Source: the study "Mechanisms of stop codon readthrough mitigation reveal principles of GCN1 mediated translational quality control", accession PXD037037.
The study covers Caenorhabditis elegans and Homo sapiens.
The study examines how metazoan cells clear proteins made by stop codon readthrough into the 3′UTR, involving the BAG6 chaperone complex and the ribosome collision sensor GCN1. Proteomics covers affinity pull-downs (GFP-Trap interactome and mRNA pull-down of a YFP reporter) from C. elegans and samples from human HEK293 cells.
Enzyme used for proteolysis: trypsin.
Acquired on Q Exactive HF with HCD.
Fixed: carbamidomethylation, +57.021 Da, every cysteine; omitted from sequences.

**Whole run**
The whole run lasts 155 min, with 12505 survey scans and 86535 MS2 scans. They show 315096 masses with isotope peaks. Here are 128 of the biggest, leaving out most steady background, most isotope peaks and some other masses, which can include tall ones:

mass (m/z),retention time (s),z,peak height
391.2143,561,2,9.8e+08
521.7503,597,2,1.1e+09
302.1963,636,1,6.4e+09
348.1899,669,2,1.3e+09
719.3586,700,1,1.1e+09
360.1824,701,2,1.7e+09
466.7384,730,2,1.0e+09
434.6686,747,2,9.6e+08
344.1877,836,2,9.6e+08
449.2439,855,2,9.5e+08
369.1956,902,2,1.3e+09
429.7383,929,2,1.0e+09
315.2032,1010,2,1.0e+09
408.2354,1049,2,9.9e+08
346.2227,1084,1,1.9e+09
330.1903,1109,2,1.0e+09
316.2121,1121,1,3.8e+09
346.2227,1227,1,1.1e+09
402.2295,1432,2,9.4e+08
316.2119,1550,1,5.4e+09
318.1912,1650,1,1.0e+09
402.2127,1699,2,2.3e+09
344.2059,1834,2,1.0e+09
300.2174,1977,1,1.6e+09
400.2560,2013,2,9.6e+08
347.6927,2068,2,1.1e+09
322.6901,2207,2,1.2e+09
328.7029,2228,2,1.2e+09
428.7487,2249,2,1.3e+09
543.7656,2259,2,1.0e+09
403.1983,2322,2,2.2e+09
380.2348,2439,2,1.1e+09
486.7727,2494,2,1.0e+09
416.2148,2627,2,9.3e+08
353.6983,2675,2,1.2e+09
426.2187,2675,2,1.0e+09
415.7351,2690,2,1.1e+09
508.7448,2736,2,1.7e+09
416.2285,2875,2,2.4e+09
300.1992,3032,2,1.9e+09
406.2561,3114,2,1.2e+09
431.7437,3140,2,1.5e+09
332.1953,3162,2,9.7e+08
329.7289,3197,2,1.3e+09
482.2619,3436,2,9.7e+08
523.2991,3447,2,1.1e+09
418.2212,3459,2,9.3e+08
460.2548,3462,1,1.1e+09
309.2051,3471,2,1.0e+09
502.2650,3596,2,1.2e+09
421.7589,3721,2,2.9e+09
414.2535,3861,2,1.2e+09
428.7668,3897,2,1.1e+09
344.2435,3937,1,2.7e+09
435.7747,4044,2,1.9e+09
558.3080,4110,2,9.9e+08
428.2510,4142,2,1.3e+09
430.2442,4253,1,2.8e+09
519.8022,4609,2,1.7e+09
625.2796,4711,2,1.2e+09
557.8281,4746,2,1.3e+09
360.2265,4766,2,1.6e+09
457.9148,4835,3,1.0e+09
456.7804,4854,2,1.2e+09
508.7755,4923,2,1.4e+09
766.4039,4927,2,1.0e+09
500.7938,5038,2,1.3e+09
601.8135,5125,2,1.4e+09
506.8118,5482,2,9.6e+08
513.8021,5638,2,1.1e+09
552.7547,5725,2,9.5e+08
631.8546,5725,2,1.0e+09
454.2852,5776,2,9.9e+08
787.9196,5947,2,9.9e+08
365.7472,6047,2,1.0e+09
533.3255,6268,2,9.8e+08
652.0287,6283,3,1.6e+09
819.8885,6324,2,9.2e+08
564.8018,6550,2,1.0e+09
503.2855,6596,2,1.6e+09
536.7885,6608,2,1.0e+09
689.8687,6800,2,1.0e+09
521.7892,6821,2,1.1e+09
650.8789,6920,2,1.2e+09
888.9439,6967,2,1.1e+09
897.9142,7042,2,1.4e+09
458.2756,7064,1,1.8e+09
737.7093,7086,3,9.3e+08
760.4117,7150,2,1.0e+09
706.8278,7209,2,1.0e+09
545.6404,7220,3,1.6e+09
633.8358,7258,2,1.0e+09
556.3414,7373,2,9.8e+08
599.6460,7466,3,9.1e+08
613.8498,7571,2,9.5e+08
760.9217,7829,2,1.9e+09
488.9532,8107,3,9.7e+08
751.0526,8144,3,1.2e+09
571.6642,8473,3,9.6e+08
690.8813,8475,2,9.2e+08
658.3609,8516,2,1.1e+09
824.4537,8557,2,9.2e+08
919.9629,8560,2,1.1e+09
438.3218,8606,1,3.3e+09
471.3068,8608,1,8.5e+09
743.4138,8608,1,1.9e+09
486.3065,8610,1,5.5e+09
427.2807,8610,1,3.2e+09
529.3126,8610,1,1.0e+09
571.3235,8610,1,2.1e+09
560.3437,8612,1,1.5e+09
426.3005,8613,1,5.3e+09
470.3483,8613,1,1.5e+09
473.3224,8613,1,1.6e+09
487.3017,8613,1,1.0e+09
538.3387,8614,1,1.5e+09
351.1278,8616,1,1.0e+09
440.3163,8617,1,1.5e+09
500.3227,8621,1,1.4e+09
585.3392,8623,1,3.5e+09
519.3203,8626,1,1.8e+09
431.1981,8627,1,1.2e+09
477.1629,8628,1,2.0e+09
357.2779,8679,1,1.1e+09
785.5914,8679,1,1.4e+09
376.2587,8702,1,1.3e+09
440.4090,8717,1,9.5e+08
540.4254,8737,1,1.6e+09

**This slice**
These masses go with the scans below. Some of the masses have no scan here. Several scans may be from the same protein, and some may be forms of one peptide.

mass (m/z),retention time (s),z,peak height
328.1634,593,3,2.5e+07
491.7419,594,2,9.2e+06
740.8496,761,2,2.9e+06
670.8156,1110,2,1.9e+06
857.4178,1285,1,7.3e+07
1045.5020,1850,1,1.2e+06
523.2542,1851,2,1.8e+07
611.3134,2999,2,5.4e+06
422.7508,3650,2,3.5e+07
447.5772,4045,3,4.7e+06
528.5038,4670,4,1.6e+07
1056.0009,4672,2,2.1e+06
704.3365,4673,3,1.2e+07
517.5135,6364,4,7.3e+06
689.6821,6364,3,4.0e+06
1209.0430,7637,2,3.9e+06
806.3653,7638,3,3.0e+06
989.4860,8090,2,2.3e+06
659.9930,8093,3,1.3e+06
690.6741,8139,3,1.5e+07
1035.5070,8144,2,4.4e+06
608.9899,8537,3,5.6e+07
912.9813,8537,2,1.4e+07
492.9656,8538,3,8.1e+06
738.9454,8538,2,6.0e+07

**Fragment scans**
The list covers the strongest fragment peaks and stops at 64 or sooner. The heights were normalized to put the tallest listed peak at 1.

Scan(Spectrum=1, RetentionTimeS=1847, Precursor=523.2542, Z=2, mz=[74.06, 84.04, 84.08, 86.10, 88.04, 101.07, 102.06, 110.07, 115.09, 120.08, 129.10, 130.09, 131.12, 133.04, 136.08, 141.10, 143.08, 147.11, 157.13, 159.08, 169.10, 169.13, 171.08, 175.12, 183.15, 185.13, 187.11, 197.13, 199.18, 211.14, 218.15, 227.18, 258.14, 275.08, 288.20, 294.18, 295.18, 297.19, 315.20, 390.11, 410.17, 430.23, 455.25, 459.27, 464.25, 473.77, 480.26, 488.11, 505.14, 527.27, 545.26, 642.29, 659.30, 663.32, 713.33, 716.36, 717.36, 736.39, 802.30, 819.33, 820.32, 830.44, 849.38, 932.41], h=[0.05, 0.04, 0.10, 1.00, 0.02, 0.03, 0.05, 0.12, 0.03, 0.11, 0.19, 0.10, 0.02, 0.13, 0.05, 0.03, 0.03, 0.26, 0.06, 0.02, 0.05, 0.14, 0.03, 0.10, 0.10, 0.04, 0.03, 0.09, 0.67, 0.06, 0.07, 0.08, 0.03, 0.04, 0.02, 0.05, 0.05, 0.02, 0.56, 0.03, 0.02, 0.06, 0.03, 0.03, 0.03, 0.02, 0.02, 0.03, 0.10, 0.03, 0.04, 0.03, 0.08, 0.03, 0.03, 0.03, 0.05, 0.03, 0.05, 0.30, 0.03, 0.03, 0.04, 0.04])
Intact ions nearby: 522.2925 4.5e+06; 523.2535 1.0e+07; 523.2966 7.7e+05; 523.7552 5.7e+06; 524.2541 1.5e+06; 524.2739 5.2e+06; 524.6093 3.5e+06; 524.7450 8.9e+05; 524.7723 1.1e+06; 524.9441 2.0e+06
Identified fragments: y(1) +K 147.11, y(2) +A 218.15, y(3) +P 315.20, y(4) +D 430.23, y(5) +D 545.26, y(6) +N 659.30, y(7) +C 819.33, y(7)++ 410.17, y(8) +I 932.41, b(2) +LI 227.18, y(1)-H2O 129.10, y(1)-NH3 130.09, y(3)-H2O 297.19, y(7)-NH3 802.30, a(2) 199.18, internal-PA-CO 141.10, internal-PA 169.10, internal-CN 275.08, internal-CND 390.11, internal-CNDD 505.14, K-NH3 immonium 84.08, L/I immonium 86.10, D immonium 88.04, C(cam) immonium 133.04
Top candidate: LICNDDPAK
Probability: 99%
Runners-up: none in contention

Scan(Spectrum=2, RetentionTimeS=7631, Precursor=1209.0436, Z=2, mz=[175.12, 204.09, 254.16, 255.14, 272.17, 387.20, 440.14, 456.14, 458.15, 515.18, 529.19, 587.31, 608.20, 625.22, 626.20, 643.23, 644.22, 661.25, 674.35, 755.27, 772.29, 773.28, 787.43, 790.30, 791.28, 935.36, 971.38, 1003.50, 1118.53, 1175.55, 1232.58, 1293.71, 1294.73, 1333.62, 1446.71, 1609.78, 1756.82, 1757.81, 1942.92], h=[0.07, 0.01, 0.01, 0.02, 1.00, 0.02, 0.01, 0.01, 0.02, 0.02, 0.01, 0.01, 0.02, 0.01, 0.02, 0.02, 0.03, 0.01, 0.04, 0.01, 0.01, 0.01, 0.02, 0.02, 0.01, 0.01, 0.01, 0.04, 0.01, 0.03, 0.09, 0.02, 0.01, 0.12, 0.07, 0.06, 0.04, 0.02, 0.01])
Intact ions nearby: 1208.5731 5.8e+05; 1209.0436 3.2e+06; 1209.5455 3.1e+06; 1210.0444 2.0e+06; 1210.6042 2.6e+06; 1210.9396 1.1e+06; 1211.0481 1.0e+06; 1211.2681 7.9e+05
Identified fragments: y(1) +R 175.12, y(2) +P 272.17, y(3) +D 387.20, y(5) +SI 587.31, y(6) +S 674.35, y(7) +I 787.43, y(9) +SE 1003.50, y(10) +D 1118.53, y(11) +G 1175.55, y(12) +G 1232.58, y(13) +T 1333.62, y(14) +L 1446.71, y(15) +Y 1609.78, y(16) +F 1756.82, y(18) +GE 1942.92, b(7) 661.25, b(9) +FY 971.38, y(2)-H2O 254.16, y(2)-NH3 255.14, b(5)-NH3 458.15, b(6)-NH3 515.18, b(7)-H2O 643.23, b(7)-NH3 644.22, b(8)-H2O 790.30, b(8)-NH3 791.28
Top candidate: STDGNGEFYLTGGDSEISSIDPR
Probability: 99%
Runners-up: none in contention

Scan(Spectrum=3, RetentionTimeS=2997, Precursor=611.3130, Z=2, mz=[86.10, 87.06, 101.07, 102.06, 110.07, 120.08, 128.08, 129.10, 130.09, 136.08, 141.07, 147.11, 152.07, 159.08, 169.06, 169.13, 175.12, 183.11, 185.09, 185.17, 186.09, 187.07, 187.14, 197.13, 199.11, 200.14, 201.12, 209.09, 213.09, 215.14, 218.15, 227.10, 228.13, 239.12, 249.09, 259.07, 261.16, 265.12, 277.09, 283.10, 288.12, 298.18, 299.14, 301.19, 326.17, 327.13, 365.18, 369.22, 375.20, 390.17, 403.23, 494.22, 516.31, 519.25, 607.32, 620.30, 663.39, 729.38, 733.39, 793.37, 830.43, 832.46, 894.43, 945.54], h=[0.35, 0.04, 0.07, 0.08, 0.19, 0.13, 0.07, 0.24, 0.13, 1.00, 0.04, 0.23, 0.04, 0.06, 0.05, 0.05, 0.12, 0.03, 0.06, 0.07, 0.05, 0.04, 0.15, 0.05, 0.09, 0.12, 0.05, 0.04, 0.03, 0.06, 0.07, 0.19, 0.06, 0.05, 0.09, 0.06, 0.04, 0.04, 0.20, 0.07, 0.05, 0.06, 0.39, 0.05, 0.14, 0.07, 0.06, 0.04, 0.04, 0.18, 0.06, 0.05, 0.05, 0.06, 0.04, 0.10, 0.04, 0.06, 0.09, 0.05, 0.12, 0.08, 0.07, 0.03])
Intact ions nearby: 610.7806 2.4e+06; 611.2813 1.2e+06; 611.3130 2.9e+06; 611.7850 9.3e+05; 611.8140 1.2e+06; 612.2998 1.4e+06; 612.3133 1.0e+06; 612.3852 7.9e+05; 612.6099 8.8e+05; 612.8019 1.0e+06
Identified fragments: none
Top candidate: no confident match

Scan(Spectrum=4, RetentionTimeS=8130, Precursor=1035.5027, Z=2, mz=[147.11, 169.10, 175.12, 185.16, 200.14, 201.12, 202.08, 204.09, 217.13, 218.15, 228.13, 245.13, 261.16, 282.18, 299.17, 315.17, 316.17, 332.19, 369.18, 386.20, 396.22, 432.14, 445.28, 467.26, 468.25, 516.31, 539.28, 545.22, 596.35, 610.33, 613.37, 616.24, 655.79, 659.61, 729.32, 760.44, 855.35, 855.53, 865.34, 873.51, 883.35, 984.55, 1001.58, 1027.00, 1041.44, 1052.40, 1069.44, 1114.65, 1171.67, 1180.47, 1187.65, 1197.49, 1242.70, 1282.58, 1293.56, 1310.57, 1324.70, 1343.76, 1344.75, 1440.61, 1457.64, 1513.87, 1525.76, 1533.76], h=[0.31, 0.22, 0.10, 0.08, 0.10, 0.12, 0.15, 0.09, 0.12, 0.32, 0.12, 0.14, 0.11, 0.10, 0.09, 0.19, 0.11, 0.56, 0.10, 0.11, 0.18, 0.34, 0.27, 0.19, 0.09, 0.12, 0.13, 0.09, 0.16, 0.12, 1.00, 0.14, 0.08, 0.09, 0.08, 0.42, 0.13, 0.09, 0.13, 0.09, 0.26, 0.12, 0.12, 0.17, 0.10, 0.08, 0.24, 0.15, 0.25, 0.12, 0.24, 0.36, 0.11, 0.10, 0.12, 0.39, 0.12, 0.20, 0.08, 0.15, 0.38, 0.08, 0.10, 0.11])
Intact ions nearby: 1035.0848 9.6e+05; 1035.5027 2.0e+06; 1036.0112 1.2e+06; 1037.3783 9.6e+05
Identified fragments: y(1) +K 147.11, y(2) +A 218.15, y(3) +N 332.19, y(4) +L 445.28, y(5) +A 516.31, y(6) +P 613.37, y(7) +F 760.44, y(8) +I 873.51, y(9) +Q 1001.58, y(10) +W 1187.65, y(11) +H 1324.70, b(2) +NS 202.08, b(4) +DD 432.14, b(5) +I 545.22, b(8) +NSH 883.35, b(9) +W 1069.44, b(10) +Q 1197.49, b(11) +I 1310.57, b(11)++ 655.79, b(12) +F 1457.64, b(12)++ 729.32, y(2)-H2O 200.14, y(2)-NH3 201.12, y(3)-NH3 315.17, y(6)-NH3 596.35, y(9)-NH3 984.55, b(8)-H2O 865.34, b(9)-NH3 1052.40, b(10)-NH3 1180.47, b(11)-NH3 1293.56, b(12)-NH3 1440.61, a(8) 855.35, a(9) 1041.44, a(11) 1282.58, prec-NH3++ 1027.00, internal-PA 169.10, internal-FP-CO 217.13, internal-IN 228.13, internal-FP 245.13, internal-IF 261.16, internal-PAL 282.18, internal-ALN 299.17, internal-FPA 316.17, internal-PALN 396.22, internal-PALNA 467.26
Top candidate: NSDDINSHWQIFPALNAK
Probability: 90%
Runners-up: none in contention

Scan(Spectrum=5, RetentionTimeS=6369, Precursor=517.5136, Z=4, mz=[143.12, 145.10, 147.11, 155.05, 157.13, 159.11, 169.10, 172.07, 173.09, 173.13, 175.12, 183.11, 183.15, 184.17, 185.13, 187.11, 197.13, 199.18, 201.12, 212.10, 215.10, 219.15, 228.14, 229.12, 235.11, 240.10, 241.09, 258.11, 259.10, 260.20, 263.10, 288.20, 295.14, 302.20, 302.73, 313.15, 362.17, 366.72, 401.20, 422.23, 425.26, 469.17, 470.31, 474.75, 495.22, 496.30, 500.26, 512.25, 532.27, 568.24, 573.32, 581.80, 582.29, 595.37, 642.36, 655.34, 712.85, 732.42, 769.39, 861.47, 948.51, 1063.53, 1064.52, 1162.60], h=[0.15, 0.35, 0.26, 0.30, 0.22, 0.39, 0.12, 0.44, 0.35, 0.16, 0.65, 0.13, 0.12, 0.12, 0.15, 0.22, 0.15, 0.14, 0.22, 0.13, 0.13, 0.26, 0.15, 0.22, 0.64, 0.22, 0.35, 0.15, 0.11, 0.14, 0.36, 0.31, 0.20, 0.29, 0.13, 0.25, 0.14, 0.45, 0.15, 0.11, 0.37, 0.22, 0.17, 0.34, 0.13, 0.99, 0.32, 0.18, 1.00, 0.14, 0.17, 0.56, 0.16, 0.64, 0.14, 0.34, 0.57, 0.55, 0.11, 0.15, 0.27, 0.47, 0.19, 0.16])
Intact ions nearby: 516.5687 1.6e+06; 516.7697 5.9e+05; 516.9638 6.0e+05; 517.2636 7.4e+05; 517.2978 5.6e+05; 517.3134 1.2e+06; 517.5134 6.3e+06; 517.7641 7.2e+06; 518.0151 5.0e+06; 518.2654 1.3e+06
Identified fragments: y(1) +R 175.12, y(2) +I 288.20, y(3) +H 425.26, y(4) +A 496.30, y(5) +V 595.37, y(6) +H 732.42, y(6)++ 366.72, y(7) +E 861.47, y(8) +S 948.51, y(8)++ 474.75, y(9) +D 1063.53, y(9)++ 532.27, y(10) +V 1162.60, y(10)++ 581.80, y(11)++ +F 655.34, y(12)++ +D 712.85, y(13)++ +I 769.39, b(2) +GN 172.07, b(3) +S 259.10, y(7)-H2O++ 422.23, b(2)-NH3 155.05, b(3)-H2O 241.09, b(6)-H2O 512.25, internal-TA-CO 145.10, internal-AI-CO 157.13, internal-SV-CO 159.11, internal-SV-H2O 169.10, internal-TA 173.09, internal-VT-CO 173.13, internal-VT-H2O 183.11, internal-AI 185.13, internal-SV 187.11, internal-VT 201.12, internal-VD 215.10, internal-ID 229.12, internal-DF-CO 235.11, internal-DF 263.10, internal-TAID 401.20, internal-DSEH 469.17
Top candidate: GNSVTAIDFVDSEHVAHIR
Probability: 99%
Runners-up: none in contention

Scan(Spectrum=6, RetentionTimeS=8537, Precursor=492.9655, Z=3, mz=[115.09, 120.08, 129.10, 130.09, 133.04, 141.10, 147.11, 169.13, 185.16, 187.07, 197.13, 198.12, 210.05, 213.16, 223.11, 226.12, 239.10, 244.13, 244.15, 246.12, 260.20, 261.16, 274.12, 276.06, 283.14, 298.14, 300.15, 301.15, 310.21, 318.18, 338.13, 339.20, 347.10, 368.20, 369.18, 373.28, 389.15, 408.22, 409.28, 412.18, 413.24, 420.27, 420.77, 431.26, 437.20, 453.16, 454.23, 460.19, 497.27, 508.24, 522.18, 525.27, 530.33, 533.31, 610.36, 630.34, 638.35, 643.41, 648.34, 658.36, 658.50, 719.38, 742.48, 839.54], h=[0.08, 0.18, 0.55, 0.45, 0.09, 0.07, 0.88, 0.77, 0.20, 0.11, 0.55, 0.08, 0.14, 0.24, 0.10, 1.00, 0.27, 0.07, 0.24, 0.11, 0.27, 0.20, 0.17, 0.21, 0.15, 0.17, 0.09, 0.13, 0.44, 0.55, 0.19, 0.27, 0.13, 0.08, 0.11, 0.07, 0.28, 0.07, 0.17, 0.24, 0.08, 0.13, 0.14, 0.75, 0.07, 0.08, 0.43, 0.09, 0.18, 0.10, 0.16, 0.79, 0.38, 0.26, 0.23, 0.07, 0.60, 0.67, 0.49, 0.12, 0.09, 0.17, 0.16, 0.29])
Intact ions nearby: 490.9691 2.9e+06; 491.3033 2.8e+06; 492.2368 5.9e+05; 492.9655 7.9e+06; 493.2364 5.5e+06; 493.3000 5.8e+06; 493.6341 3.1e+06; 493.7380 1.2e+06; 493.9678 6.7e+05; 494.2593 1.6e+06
Identified fragments: y(1) +K 147.11, y(2) +N 261.16, y(3) +G 318.18, y(4) +L 431.26, y(5) +V 530.33, y(6) +L 643.41, y(7) +V 742.48, y(8) +P 839.54, y(8)++ 420.27, b(2) +PQ 226.12, b(3) +L 339.20, b(4) +D 454.23, b(5) +A 525.27, b(6) +I 638.35, y(1)-H2O 129.10, y(1)-NH3 130.09, y(2)-NH3 244.13, y(3)-NH3 301.15, b(5)-NH3 508.24, a(2) 198.12, a(5) 497.27, a(6) 610.36, internal-PV-CO 169.13, internal-VL-CO 185.16, internal-DA 187.07, internal-PV 197.13, internal-VL 213.16, internal-LDA 300.15, internal-IPV 310.21, internal-PVLV 409.28, y(8)++ isotope 420.77
Top candidate: PQLDAIPVLVLGNK
Probability: 99%
Runners-up: none in contention

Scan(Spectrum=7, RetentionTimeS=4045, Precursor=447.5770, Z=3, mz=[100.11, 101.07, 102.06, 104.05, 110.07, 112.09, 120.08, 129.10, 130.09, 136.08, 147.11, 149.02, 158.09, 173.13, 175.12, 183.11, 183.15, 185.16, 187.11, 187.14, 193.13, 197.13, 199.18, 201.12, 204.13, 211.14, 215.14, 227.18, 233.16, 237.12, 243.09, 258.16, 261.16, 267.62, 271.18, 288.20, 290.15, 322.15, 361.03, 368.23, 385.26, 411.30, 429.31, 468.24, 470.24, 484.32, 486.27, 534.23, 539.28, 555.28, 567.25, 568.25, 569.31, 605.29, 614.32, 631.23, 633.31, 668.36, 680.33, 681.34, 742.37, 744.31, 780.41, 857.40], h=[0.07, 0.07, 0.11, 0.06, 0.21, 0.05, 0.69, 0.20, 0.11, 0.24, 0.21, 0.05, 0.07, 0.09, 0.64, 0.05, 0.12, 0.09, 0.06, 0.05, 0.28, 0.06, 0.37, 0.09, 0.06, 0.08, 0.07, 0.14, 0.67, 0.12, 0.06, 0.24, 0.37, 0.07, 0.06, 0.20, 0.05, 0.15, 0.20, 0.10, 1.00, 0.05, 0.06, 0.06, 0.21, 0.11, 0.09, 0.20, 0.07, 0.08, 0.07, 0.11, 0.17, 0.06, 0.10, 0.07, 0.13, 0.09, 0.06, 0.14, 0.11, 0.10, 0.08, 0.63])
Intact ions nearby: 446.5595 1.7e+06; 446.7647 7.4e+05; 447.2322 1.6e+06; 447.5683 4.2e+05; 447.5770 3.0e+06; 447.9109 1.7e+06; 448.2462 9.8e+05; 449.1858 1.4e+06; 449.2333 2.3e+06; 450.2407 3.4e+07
Identified fragments: y(1) +R 175.12, y(2) +L 288.20, y(3) +P 385.26, y(3)++ 193.13, y(4) +V 484.32, y(10)++ 614.32, b(2) +LL 227.18, b(6) 742.37, b(7) +D 857.40, y(1)-NH3 158.09, y(2)-NH3 271.18, y(3)-NH3 368.23, a(2) 199.18, E immonium 102.06, R-NH3 immonium 112.09
Top candidate: LLRDEDDVPLR
Probability: 99%
Runners-up: none in contention

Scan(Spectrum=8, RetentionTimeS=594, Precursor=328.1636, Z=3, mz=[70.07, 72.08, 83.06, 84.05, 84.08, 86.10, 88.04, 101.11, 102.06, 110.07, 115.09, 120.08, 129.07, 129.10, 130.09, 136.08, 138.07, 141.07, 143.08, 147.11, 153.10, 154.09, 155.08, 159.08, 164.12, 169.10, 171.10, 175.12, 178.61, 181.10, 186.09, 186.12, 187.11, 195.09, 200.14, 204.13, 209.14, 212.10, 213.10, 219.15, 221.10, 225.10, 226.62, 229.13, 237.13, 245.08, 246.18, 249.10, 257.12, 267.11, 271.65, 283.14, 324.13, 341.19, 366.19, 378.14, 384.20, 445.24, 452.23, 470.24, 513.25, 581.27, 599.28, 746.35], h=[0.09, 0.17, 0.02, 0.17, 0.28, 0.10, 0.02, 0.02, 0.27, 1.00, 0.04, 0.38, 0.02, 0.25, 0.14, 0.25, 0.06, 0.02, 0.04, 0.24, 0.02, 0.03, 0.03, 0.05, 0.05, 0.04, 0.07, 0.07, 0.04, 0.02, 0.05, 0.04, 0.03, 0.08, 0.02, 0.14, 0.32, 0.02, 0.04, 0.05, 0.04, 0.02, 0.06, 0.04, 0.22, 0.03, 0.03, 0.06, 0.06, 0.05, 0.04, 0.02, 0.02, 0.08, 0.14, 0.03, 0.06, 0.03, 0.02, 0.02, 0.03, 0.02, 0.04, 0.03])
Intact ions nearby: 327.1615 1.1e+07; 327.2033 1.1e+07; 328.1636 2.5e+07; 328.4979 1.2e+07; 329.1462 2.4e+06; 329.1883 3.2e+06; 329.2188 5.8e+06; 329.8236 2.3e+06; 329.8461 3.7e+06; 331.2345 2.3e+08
Identified fragments: y(1) +K 147.11, y(2) +G 204.13, y(3) +H 341.19, y(3)++ 171.10, y(4) +E 470.24, y(5) +E 599.28, y(6) +F 746.35, b(2) +HV 237.13, b(3) +F 384.20, b(4) +E 513.25, b(4)++ 257.12, y(1)-H2O 129.10, y(1)-NH3 130.09, y(2)-H2O 186.12, y(2)-NH3 187.11, y(4)-H2O 452.23, y(4)-H2O++ 226.62, y(5)-H2O 581.27, b(3)-H2O 366.19, a(2) 209.14, internal-HG 195.09, internal-EH-H2O 249.10, internal-EH 267.11, V immonium 72.08, E-H2O immonium 84.05, K-NH3 immonium 84.08, K immonium 101.11, E immonium 102.06, H immonium 110.07, F immonium 120.08
Top candidate: HVFEEHGK
Probability: 99%
Runners-up: none in contention

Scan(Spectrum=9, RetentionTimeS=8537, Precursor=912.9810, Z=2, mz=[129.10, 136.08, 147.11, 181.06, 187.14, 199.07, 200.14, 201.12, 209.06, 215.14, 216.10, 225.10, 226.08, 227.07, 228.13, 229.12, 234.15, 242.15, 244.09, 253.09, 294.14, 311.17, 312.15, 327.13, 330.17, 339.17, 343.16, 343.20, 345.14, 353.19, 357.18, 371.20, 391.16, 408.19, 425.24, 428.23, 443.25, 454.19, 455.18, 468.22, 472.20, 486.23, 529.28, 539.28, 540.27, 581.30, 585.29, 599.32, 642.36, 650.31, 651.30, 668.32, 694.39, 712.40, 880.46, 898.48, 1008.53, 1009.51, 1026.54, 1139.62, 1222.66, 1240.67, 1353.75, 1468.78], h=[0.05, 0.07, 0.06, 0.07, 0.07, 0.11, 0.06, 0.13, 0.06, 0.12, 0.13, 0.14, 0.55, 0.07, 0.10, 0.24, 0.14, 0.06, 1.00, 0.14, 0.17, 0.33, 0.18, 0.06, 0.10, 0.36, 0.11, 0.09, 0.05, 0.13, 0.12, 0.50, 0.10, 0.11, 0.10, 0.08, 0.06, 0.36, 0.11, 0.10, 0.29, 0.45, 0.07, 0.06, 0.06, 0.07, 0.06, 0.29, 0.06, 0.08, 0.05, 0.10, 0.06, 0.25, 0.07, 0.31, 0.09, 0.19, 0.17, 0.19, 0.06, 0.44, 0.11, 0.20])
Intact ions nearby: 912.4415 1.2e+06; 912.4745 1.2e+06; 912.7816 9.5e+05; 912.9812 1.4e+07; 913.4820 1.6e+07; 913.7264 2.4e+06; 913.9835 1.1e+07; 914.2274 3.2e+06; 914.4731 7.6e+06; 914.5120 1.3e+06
Identified fragments: y(1) +K 147.11, y(2) +S 234.15, y(3) +H 371.20, y(4) +D 486.23, y(5) +I 599.32, y(6) +L 712.40, y(7) +W 898.48, y(8) +Q 1026.54, y(9) +L 1139.62, y(10) +T 1240.67, y(11) +I 1353.75, y(12) +D 1468.78, b(2) +EN 244.09, b(3) +I 357.18, b(4) +D 472.20, b(5) +I 585.29, y(1)-H2O 129.10, y(3)-H2O 353.19, y(4)-H2O 468.22, y(5)-H2O 581.30, y(6)-H2O 694.39, y(7)-H2O 880.46, y(8)-H2O 1008.53, y(8)-NH3 1009.51, y(10)-H2O 1222.66, b(2)-H2O 226.08, b(2)-NH3 227.07, b(3)-H2O 339.17, b(4)-H2O 454.19, b(4)-NH3 455.18, b(6)-H2O 668.32, a(2) 216.10, internal-IT-CO 187.14, internal-NI-CO 200.14, internal-ID-CO 201.12, internal-IT 215.14, internal-HS 225.10, internal-NI 228.13, internal-ID 229.12, internal-LQ 242.15, internal-DH 253.09, internal-DIT-H2O 312.15, internal-DIT 330.17, internal-NID 343.16, internal-TLQ 343.20, internal-LQW 428.23, internal-IDIT 443.25
Top candidate: ENIDITLQWLIDHSK
Probability: 99%
Runners-up: none in contention

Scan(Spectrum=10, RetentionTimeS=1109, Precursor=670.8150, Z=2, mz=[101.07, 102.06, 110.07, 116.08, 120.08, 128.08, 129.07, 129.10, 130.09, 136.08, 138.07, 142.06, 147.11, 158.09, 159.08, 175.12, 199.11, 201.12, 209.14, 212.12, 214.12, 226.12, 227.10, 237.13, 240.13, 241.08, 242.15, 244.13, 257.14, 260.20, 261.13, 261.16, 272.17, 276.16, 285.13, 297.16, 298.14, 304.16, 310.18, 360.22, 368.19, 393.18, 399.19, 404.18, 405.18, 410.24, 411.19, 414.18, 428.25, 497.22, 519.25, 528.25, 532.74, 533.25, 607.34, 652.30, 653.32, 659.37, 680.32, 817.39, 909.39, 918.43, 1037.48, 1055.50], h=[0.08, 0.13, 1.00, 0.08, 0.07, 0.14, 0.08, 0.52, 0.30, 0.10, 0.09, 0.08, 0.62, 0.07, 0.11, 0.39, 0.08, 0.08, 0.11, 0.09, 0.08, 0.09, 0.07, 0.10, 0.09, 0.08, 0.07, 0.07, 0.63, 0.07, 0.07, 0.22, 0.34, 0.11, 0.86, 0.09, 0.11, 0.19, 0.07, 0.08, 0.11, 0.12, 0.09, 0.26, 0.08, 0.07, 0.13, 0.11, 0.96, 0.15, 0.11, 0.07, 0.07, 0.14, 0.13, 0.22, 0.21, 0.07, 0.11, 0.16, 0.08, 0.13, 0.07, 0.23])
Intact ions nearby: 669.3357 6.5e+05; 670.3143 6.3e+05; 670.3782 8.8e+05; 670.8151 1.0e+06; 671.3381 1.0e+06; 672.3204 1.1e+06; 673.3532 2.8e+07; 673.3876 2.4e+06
Identified fragments: y(1) +K 147.11, y(2) +E 276.16, y(5) +EGA 533.25, y(6) +F 680.32, y(7) +H 817.39, y(8) +T 918.43, y(9) +H 1055.50, y(9)++ 528.25, b(2) +HF 285.13, b(8)++ 497.22, b(9)++ +A 532.74, y(1)-H2O 129.10, y(1)-NH3 130.09, y(9)-H2O 1037.48, y(9)-H2O++ 519.25, b(3)-H2O 404.18, a(2) 257.14, internal-GA-CO 101.07, internal-GA 129.07, internal-HFE 414.18, E immonium 102.06, H immonium 110.07, F immonium 120.08
Top candidate: HFHTHFEGAEK with an M+1 precursor
Probability: 99%
Runners-up: none in contention

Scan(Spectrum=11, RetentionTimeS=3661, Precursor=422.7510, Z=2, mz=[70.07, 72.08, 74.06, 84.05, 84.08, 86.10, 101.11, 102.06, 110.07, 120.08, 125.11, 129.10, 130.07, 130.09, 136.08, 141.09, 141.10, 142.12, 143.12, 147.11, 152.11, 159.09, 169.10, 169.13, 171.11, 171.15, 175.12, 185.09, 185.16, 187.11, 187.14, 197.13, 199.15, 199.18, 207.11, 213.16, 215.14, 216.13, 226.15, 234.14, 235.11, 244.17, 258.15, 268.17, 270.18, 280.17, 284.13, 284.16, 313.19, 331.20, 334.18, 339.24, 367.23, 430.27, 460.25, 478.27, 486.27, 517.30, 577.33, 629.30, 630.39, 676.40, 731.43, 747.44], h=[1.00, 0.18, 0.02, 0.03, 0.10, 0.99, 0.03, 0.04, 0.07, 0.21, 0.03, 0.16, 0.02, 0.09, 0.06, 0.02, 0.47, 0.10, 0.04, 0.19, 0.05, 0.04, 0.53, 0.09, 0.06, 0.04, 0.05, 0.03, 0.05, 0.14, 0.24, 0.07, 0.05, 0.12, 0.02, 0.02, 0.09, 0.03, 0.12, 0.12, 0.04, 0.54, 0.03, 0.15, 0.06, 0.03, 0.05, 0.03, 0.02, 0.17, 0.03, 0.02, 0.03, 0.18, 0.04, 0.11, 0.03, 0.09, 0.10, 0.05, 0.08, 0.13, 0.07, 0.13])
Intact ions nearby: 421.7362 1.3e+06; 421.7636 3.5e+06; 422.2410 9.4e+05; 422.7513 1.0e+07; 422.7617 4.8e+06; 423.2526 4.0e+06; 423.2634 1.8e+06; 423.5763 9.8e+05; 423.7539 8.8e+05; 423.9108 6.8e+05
Identified fragments: none
Top candidate: no confident match

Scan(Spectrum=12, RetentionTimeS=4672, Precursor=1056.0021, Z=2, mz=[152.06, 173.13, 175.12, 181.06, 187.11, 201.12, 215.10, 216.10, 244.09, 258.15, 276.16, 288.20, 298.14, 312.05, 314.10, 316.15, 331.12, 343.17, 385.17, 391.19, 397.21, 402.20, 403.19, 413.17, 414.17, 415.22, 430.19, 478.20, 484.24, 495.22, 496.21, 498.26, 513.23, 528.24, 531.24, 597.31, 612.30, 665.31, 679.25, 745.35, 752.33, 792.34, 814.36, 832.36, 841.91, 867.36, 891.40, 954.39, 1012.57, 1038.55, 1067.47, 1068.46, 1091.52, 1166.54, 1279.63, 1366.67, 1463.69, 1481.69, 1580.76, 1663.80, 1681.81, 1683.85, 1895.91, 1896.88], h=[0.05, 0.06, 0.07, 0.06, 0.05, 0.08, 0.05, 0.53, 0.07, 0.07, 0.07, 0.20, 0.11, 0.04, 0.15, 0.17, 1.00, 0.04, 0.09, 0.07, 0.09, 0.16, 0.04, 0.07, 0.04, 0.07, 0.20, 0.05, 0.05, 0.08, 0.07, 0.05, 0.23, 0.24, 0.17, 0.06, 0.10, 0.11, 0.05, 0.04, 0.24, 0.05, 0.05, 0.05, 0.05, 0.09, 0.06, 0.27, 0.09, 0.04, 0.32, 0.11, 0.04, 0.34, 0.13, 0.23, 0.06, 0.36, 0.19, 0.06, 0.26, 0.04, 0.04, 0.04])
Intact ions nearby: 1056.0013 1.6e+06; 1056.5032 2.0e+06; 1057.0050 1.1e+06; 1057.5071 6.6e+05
Identified fragments: y(2) +EK 276.16, y(3) +D 391.19, y(4) +H 528.24, y(5) +H 665.31, y(6) +S 752.33, y(7) +D 867.36, y(8) +S 954.39, y(9) +L 1067.47, y(10) +V 1166.54, y(11) +I 1279.63, y(12) +S 1366.67, y(13) +D 1481.69, y(14) +V 1580.76, y(15) +T 1681.81, y(17) +DV 1895.91, b(2) +SQ 216.10, b(3) +D 331.12, b(4) +V 430.19, b(5) +T 531.24, b(7) +VD 745.35, b(8) +S 832.36, y(2)-H2O 258.15, y(13)-H2O 1463.69, y(15)-H2O 1663.80, b(3)-NH3 314.10, b(4)-NH3 413.17, b(5)-H2O 513.23, b(6)-H2O 612.30, b(8)-H2O 814.36, a(4) 402.20, internal-VT-CO 173.13, internal-DV-CO 187.11, internal-VT 201.12, internal-DV 215.10, internal-QD 244.09, internal-DVT-H2O 298.14, internal-DVT 316.15, internal-QDV 343.17, internal-DVTV 415.22
Top candidate: SQDVTVDSIVLSDSHHDEK
Probability: 99%
Runners-up: none in contention

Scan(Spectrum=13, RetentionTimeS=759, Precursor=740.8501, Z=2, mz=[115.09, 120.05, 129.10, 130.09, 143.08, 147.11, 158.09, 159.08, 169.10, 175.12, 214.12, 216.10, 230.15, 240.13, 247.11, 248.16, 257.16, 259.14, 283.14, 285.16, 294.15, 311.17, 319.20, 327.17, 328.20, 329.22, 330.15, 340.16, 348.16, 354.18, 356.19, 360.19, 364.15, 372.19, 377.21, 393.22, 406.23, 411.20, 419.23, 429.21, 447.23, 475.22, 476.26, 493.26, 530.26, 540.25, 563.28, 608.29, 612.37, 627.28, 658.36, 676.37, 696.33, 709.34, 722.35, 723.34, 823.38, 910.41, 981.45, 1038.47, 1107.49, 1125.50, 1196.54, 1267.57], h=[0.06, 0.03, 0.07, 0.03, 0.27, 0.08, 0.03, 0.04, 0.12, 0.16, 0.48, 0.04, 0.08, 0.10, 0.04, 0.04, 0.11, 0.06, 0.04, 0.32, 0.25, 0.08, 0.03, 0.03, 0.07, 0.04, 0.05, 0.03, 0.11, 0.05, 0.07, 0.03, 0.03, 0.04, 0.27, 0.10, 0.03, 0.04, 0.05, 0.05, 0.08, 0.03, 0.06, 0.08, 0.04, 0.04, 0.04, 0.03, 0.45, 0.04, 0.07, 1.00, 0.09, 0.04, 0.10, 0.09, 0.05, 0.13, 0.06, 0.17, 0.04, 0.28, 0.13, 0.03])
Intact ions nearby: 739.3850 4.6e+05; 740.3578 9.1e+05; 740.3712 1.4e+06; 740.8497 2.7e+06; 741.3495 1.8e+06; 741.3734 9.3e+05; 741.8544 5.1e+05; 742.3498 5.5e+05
Identified fragments: y(1) +K 147.11, y(2) +T 248.16, y(3) +A 319.20, y(4) +S 406.23, y(5) +S 493.26, y(6) +D 608.29, y(7) +T 709.34, y(8) +N 823.38, y(9) +S 910.41, y(10) +A 981.45, y(11) +G 1038.47, y(12) +S 1125.50, y(13) +A 1196.54, y(14) +A 1267.57, b(2) +AA 143.08, b(3) +A 214.12, b(4) +A 285.16, b(5) +A 356.19, y(1)-H2O 129.10, y(1)-NH3 130.09, y(2)-H2O 230.15, y(12)-H2O 1107.49, a(2) 115.09, a(4) 257.16, a(5) 328.20, internal-ASG 216.10
Top candidate: AAAAASGASNTDSSATK
Probability: 99%
Runners-up: none in contention

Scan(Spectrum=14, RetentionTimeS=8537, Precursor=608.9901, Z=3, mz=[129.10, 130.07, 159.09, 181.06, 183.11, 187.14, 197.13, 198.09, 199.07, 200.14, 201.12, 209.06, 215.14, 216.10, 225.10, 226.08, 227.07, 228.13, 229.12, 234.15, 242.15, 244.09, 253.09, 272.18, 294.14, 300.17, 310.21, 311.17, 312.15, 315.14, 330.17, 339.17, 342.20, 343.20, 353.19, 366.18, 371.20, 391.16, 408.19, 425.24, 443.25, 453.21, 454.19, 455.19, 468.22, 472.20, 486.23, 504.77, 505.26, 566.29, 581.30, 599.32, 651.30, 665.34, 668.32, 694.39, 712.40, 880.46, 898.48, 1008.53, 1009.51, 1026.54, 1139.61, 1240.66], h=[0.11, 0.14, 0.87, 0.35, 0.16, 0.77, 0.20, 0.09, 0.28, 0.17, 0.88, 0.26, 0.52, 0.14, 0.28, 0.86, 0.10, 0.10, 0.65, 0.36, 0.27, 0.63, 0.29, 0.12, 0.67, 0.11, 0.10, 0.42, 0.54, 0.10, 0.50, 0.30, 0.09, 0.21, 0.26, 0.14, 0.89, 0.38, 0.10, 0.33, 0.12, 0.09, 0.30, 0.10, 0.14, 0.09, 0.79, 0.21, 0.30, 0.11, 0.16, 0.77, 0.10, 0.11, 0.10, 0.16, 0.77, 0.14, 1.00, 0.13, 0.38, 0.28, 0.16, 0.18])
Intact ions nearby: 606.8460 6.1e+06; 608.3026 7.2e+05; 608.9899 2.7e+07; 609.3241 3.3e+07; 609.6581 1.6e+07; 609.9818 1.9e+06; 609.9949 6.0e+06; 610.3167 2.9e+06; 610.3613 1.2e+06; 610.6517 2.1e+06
Same neutral mass as scan 9, in a different charge state and at about the same time. Shared peaks include that scan's y(3), y(4), y(5), y(6), y(7), y(8), y(9) and y(10).
Identified fragments: y(2) +SK 234.15, y(3) +H 371.20, y(4) +D 486.23, y(5) +I 599.32, y(6) +L 712.40, y(7) +W 898.48, y(8) +Q 1026.54, y(9) +L 1139.61, y(10) +T 1240.66, b(2) +EN 244.09, b(4) +ID 472.20, y(1)-H2O 129.10, y(3)-H2O 353.19, y(4)-H2O 468.22, y(5)-H2O 581.30, y(6)-H2O 694.39, y(8)-H2O 1008.53, y(8)-NH3 1009.51, y(8)-H2O++ 504.77, y(8)-NH3++ 505.26, b(2)-H2O 226.08, b(2)-NH3 227.07, b(3)-H2O 339.17, b(4)-H2O 454.19, b(6)-H2O 668.32, a(2) 216.10, internal-IT-CO 187.14, internal-IT-H2O 197.13, internal-NI-CO 200.14, internal-ID-CO 201.12, internal-IT 215.14, internal-HS 225.10, internal-NI 228.13, internal-ID 229.12, internal-LQ 242.15, internal-DH 253.09, internal-WL-CO 272.18, internal-WL 300.17, internal-DIT-H2O 312.15, internal-QW 315.14, internal-DIT 330.17, internal-IDI 342.20, internal-IDH 366.18, internal-IDIT 443.25, internal-IDHS 453.21, W immonium 159.09
Top candidate: ENIDITLQWLIDHSK
Probability: 99%
Runners-up: none in contention

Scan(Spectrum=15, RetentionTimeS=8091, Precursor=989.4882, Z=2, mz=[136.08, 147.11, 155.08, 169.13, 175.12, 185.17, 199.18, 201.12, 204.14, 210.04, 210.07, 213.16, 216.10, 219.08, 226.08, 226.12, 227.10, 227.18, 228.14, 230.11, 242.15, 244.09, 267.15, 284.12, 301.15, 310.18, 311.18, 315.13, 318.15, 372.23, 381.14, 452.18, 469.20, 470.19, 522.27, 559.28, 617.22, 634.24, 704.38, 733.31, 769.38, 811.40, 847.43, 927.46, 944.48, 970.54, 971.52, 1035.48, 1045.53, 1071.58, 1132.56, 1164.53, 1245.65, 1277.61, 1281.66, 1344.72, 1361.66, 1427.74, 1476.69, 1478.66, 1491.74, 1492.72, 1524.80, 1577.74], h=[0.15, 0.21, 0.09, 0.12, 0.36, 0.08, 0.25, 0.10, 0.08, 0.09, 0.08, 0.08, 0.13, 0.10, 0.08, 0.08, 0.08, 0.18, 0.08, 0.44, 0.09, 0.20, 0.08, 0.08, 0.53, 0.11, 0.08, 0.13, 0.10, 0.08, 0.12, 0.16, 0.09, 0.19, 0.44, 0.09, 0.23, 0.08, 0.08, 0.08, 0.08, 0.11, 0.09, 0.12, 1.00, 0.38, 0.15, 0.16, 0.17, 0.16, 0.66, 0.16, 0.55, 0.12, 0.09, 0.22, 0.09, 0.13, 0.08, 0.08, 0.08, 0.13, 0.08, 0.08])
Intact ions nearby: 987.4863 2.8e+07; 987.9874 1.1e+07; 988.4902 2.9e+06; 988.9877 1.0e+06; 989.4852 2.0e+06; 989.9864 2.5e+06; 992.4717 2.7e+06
Identified fragments: y(1) +R 175.12, y(4) +AFE 522.27, y(7) +PID 847.43, y(8) +P 944.48, y(9) +T 1045.53, y(10) +S 1132.56, y(11) +I 1245.65, y(12) +V 1344.72, y(13) +M(ox) 1491.74, b(2) +QD 244.09, b(3) +A 315.13, b(6) +TAM(ox) 634.24, b(7) +V 733.31, y(8)-NH3 927.46, b(2)-H2O 226.08, b(5)-H2O 469.20, b(5)-NH3 470.19, b(6)-NH3 617.22, a(2) 216.10, internal-VI-CO 185.17, internal-IS 201.12, internal-VI 213.16, internal-AM(ox) 219.08, internal-AM(ox)V 318.15
Top candidate: QDATAM(ox)VISTPPIDAFER
Probability: 99%
Runners-up: none in contention

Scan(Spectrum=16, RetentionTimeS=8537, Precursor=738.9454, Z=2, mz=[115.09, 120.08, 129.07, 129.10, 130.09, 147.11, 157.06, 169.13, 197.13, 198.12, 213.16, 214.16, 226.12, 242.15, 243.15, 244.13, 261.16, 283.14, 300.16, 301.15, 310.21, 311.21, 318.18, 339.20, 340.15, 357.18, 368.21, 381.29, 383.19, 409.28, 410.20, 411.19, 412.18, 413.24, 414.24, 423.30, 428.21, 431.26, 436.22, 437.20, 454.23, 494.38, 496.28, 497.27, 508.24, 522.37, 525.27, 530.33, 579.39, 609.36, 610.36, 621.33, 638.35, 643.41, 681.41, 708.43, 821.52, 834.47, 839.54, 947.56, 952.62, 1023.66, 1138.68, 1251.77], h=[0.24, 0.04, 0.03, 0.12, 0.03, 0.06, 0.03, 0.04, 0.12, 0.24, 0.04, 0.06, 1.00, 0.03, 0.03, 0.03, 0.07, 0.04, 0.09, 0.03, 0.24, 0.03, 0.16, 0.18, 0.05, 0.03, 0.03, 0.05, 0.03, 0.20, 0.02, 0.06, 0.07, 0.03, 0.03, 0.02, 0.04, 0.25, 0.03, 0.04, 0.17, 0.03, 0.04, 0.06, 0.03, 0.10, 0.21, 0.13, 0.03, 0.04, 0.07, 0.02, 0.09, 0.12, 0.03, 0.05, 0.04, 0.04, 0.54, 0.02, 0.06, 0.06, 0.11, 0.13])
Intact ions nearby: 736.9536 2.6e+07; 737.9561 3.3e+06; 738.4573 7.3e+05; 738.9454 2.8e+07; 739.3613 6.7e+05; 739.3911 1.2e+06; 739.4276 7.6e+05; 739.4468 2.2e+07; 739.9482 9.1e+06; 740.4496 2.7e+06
The same neutral mass as scan 6, in a different charge state and at about the same time. Shared peaks include scan 6's b(6), y(1), y(2), y(3), y(4), y(5), y(6) and y(8).
Identified fragments: y(1) +K 147.11, y(2) +N 261.16, y(3) +G 318.18, y(4) +L 431.26, y(5) +V 530.33, y(6) +L 643.41, y(8) +PV 839.54, y(9) +I 952.62, y(10) +A 1023.66, y(11) +D 1138.68, y(12) +L 1251.77, b(2) +PQ 226.12, b(3) +L 339.20, b(4) +D 454.23, b(5) +A 525.27, b(6) +I 638.35, b(8) +PV 834.47, b(9) +L 947.56, y(1)-H2O 129.10, y(1)-NH3 130.09, y(2)-H2O 243.15, y(2)-NH3 244.13, y(3)-NH3 301.15, y(4)-NH3 414.24, y(13)-H2O++ 681.41, b(4)-H2O 436.22, b(4)-NH3 437.20, b(5)-NH3 508.24, b(6)-NH3 621.33, a(2) 198.12, a(3) 311.21, a(5) 497.27, a(6) 610.36, internal-PV-CO 169.13, internal-PV 197.13, internal-VL 213.16, internal-QL-CO 214.16, internal-QL 242.15, internal-LDA 300.16, internal-IPV 310.21, internal-QLD 357.18, internal-PVLV 409.28, internal-LDAI 413.24, internal-IPVL 423.30, internal-QLDA 428.21, internal-PVLVL 522.37, internal-PVLVLG 579.39
Top candidate: PQLDAIPVLVLGNK
Probability: 99%
Runners-up: none in contention

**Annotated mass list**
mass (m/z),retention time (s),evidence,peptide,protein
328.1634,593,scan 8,HVFEEHGK,grld-1
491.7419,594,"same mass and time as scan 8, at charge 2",HVFEEHGK,grld-1
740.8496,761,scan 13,AAAAASGASNTDSSATK,nsf-1
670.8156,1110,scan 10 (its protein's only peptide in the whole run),HFHTHFEGAEK with an M+1 precursor,Lysosomal cobalamin transporter (Q21956) (rests on one peptide)
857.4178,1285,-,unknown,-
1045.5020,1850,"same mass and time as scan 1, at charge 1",LICNDDPAK,ttr-32
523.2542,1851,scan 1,LICNDDPAK,ttr-32
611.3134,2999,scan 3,unknown,-
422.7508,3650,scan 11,unknown,-
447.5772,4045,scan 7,LLRDEDDVPLR,grld-1
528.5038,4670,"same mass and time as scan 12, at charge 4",SQDVTVDSIVLSDSHHDEK,Transmembrane protein 53 (Q9TZH8)
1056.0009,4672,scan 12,SQDVTVDSIVLSDSHHDEK,Transmembrane protein 53 (Q9TZH8)
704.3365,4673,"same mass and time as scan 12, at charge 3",SQDVTVDSIVLSDSHHDEK,Transmembrane protein 53 (Q9TZH8)
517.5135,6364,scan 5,GNSVTAIDFVDSEHVAHIR,Transmembrane protein 53 (Q9TZH8)
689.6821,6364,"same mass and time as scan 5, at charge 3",GNSVTAIDFVDSEHVAHIR,Transmembrane protein 53 (Q9TZH8)
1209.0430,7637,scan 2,STDGNGEFYLTGGDSEISSIDPR,ttr-32
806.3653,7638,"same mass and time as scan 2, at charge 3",STDGNGEFYLTGGDSEISSIDPR,ttr-32
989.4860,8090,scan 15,QDATAM(ox)VISTPPIDAFER,Transmembrane protein 53 (Q9TZH8)
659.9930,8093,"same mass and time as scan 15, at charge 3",QDATAM(ox)VISTPPIDAFER,Transmembrane protein 53 (Q9TZH8)
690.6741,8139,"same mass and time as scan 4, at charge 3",NSDDINSHWQIFPALNAK,MIR domain-containing protein (O61793)
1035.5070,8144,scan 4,NSDDINSHWQIFPALNAK,MIR domain-containing protein (O61793)
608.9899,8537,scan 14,ENIDITLQWLIDHSK,arl-8
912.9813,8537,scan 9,ENIDITLQWLIDHSK,arl-8
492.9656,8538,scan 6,PQLDAIPVLVLGNK,arl-8
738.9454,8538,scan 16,PQLDAIPVLVLGNK,arl-8

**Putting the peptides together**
- Scans 1 and 2: 2 peptides of Transthyretin-like family protein (ttr-32, Q95Y92). These scans cover residues 29-37 and 58-80 of its 139 residues.
- Scans 5, 12 and 15: 3 peptides of Transmembrane protein 53 (CELE_T10B11.6, Q9TZH8). These scans cover residues 49-67, 189-206 and 285-303 of its 325 residues.
- Scans 6, 9, 14 and 16: 2 peptides of ADP-ribosylation factor-like protein 8B (arl-8, G5EDC6). These scans cover residues 118-131 and 168-182 of its 185 residues.
- Scans 7 and 8: 2 peptides of RRM domain-containing protein (grld-1, H2KYB8). These scans cover residues 187-194 and 404-414 of its 520 residues.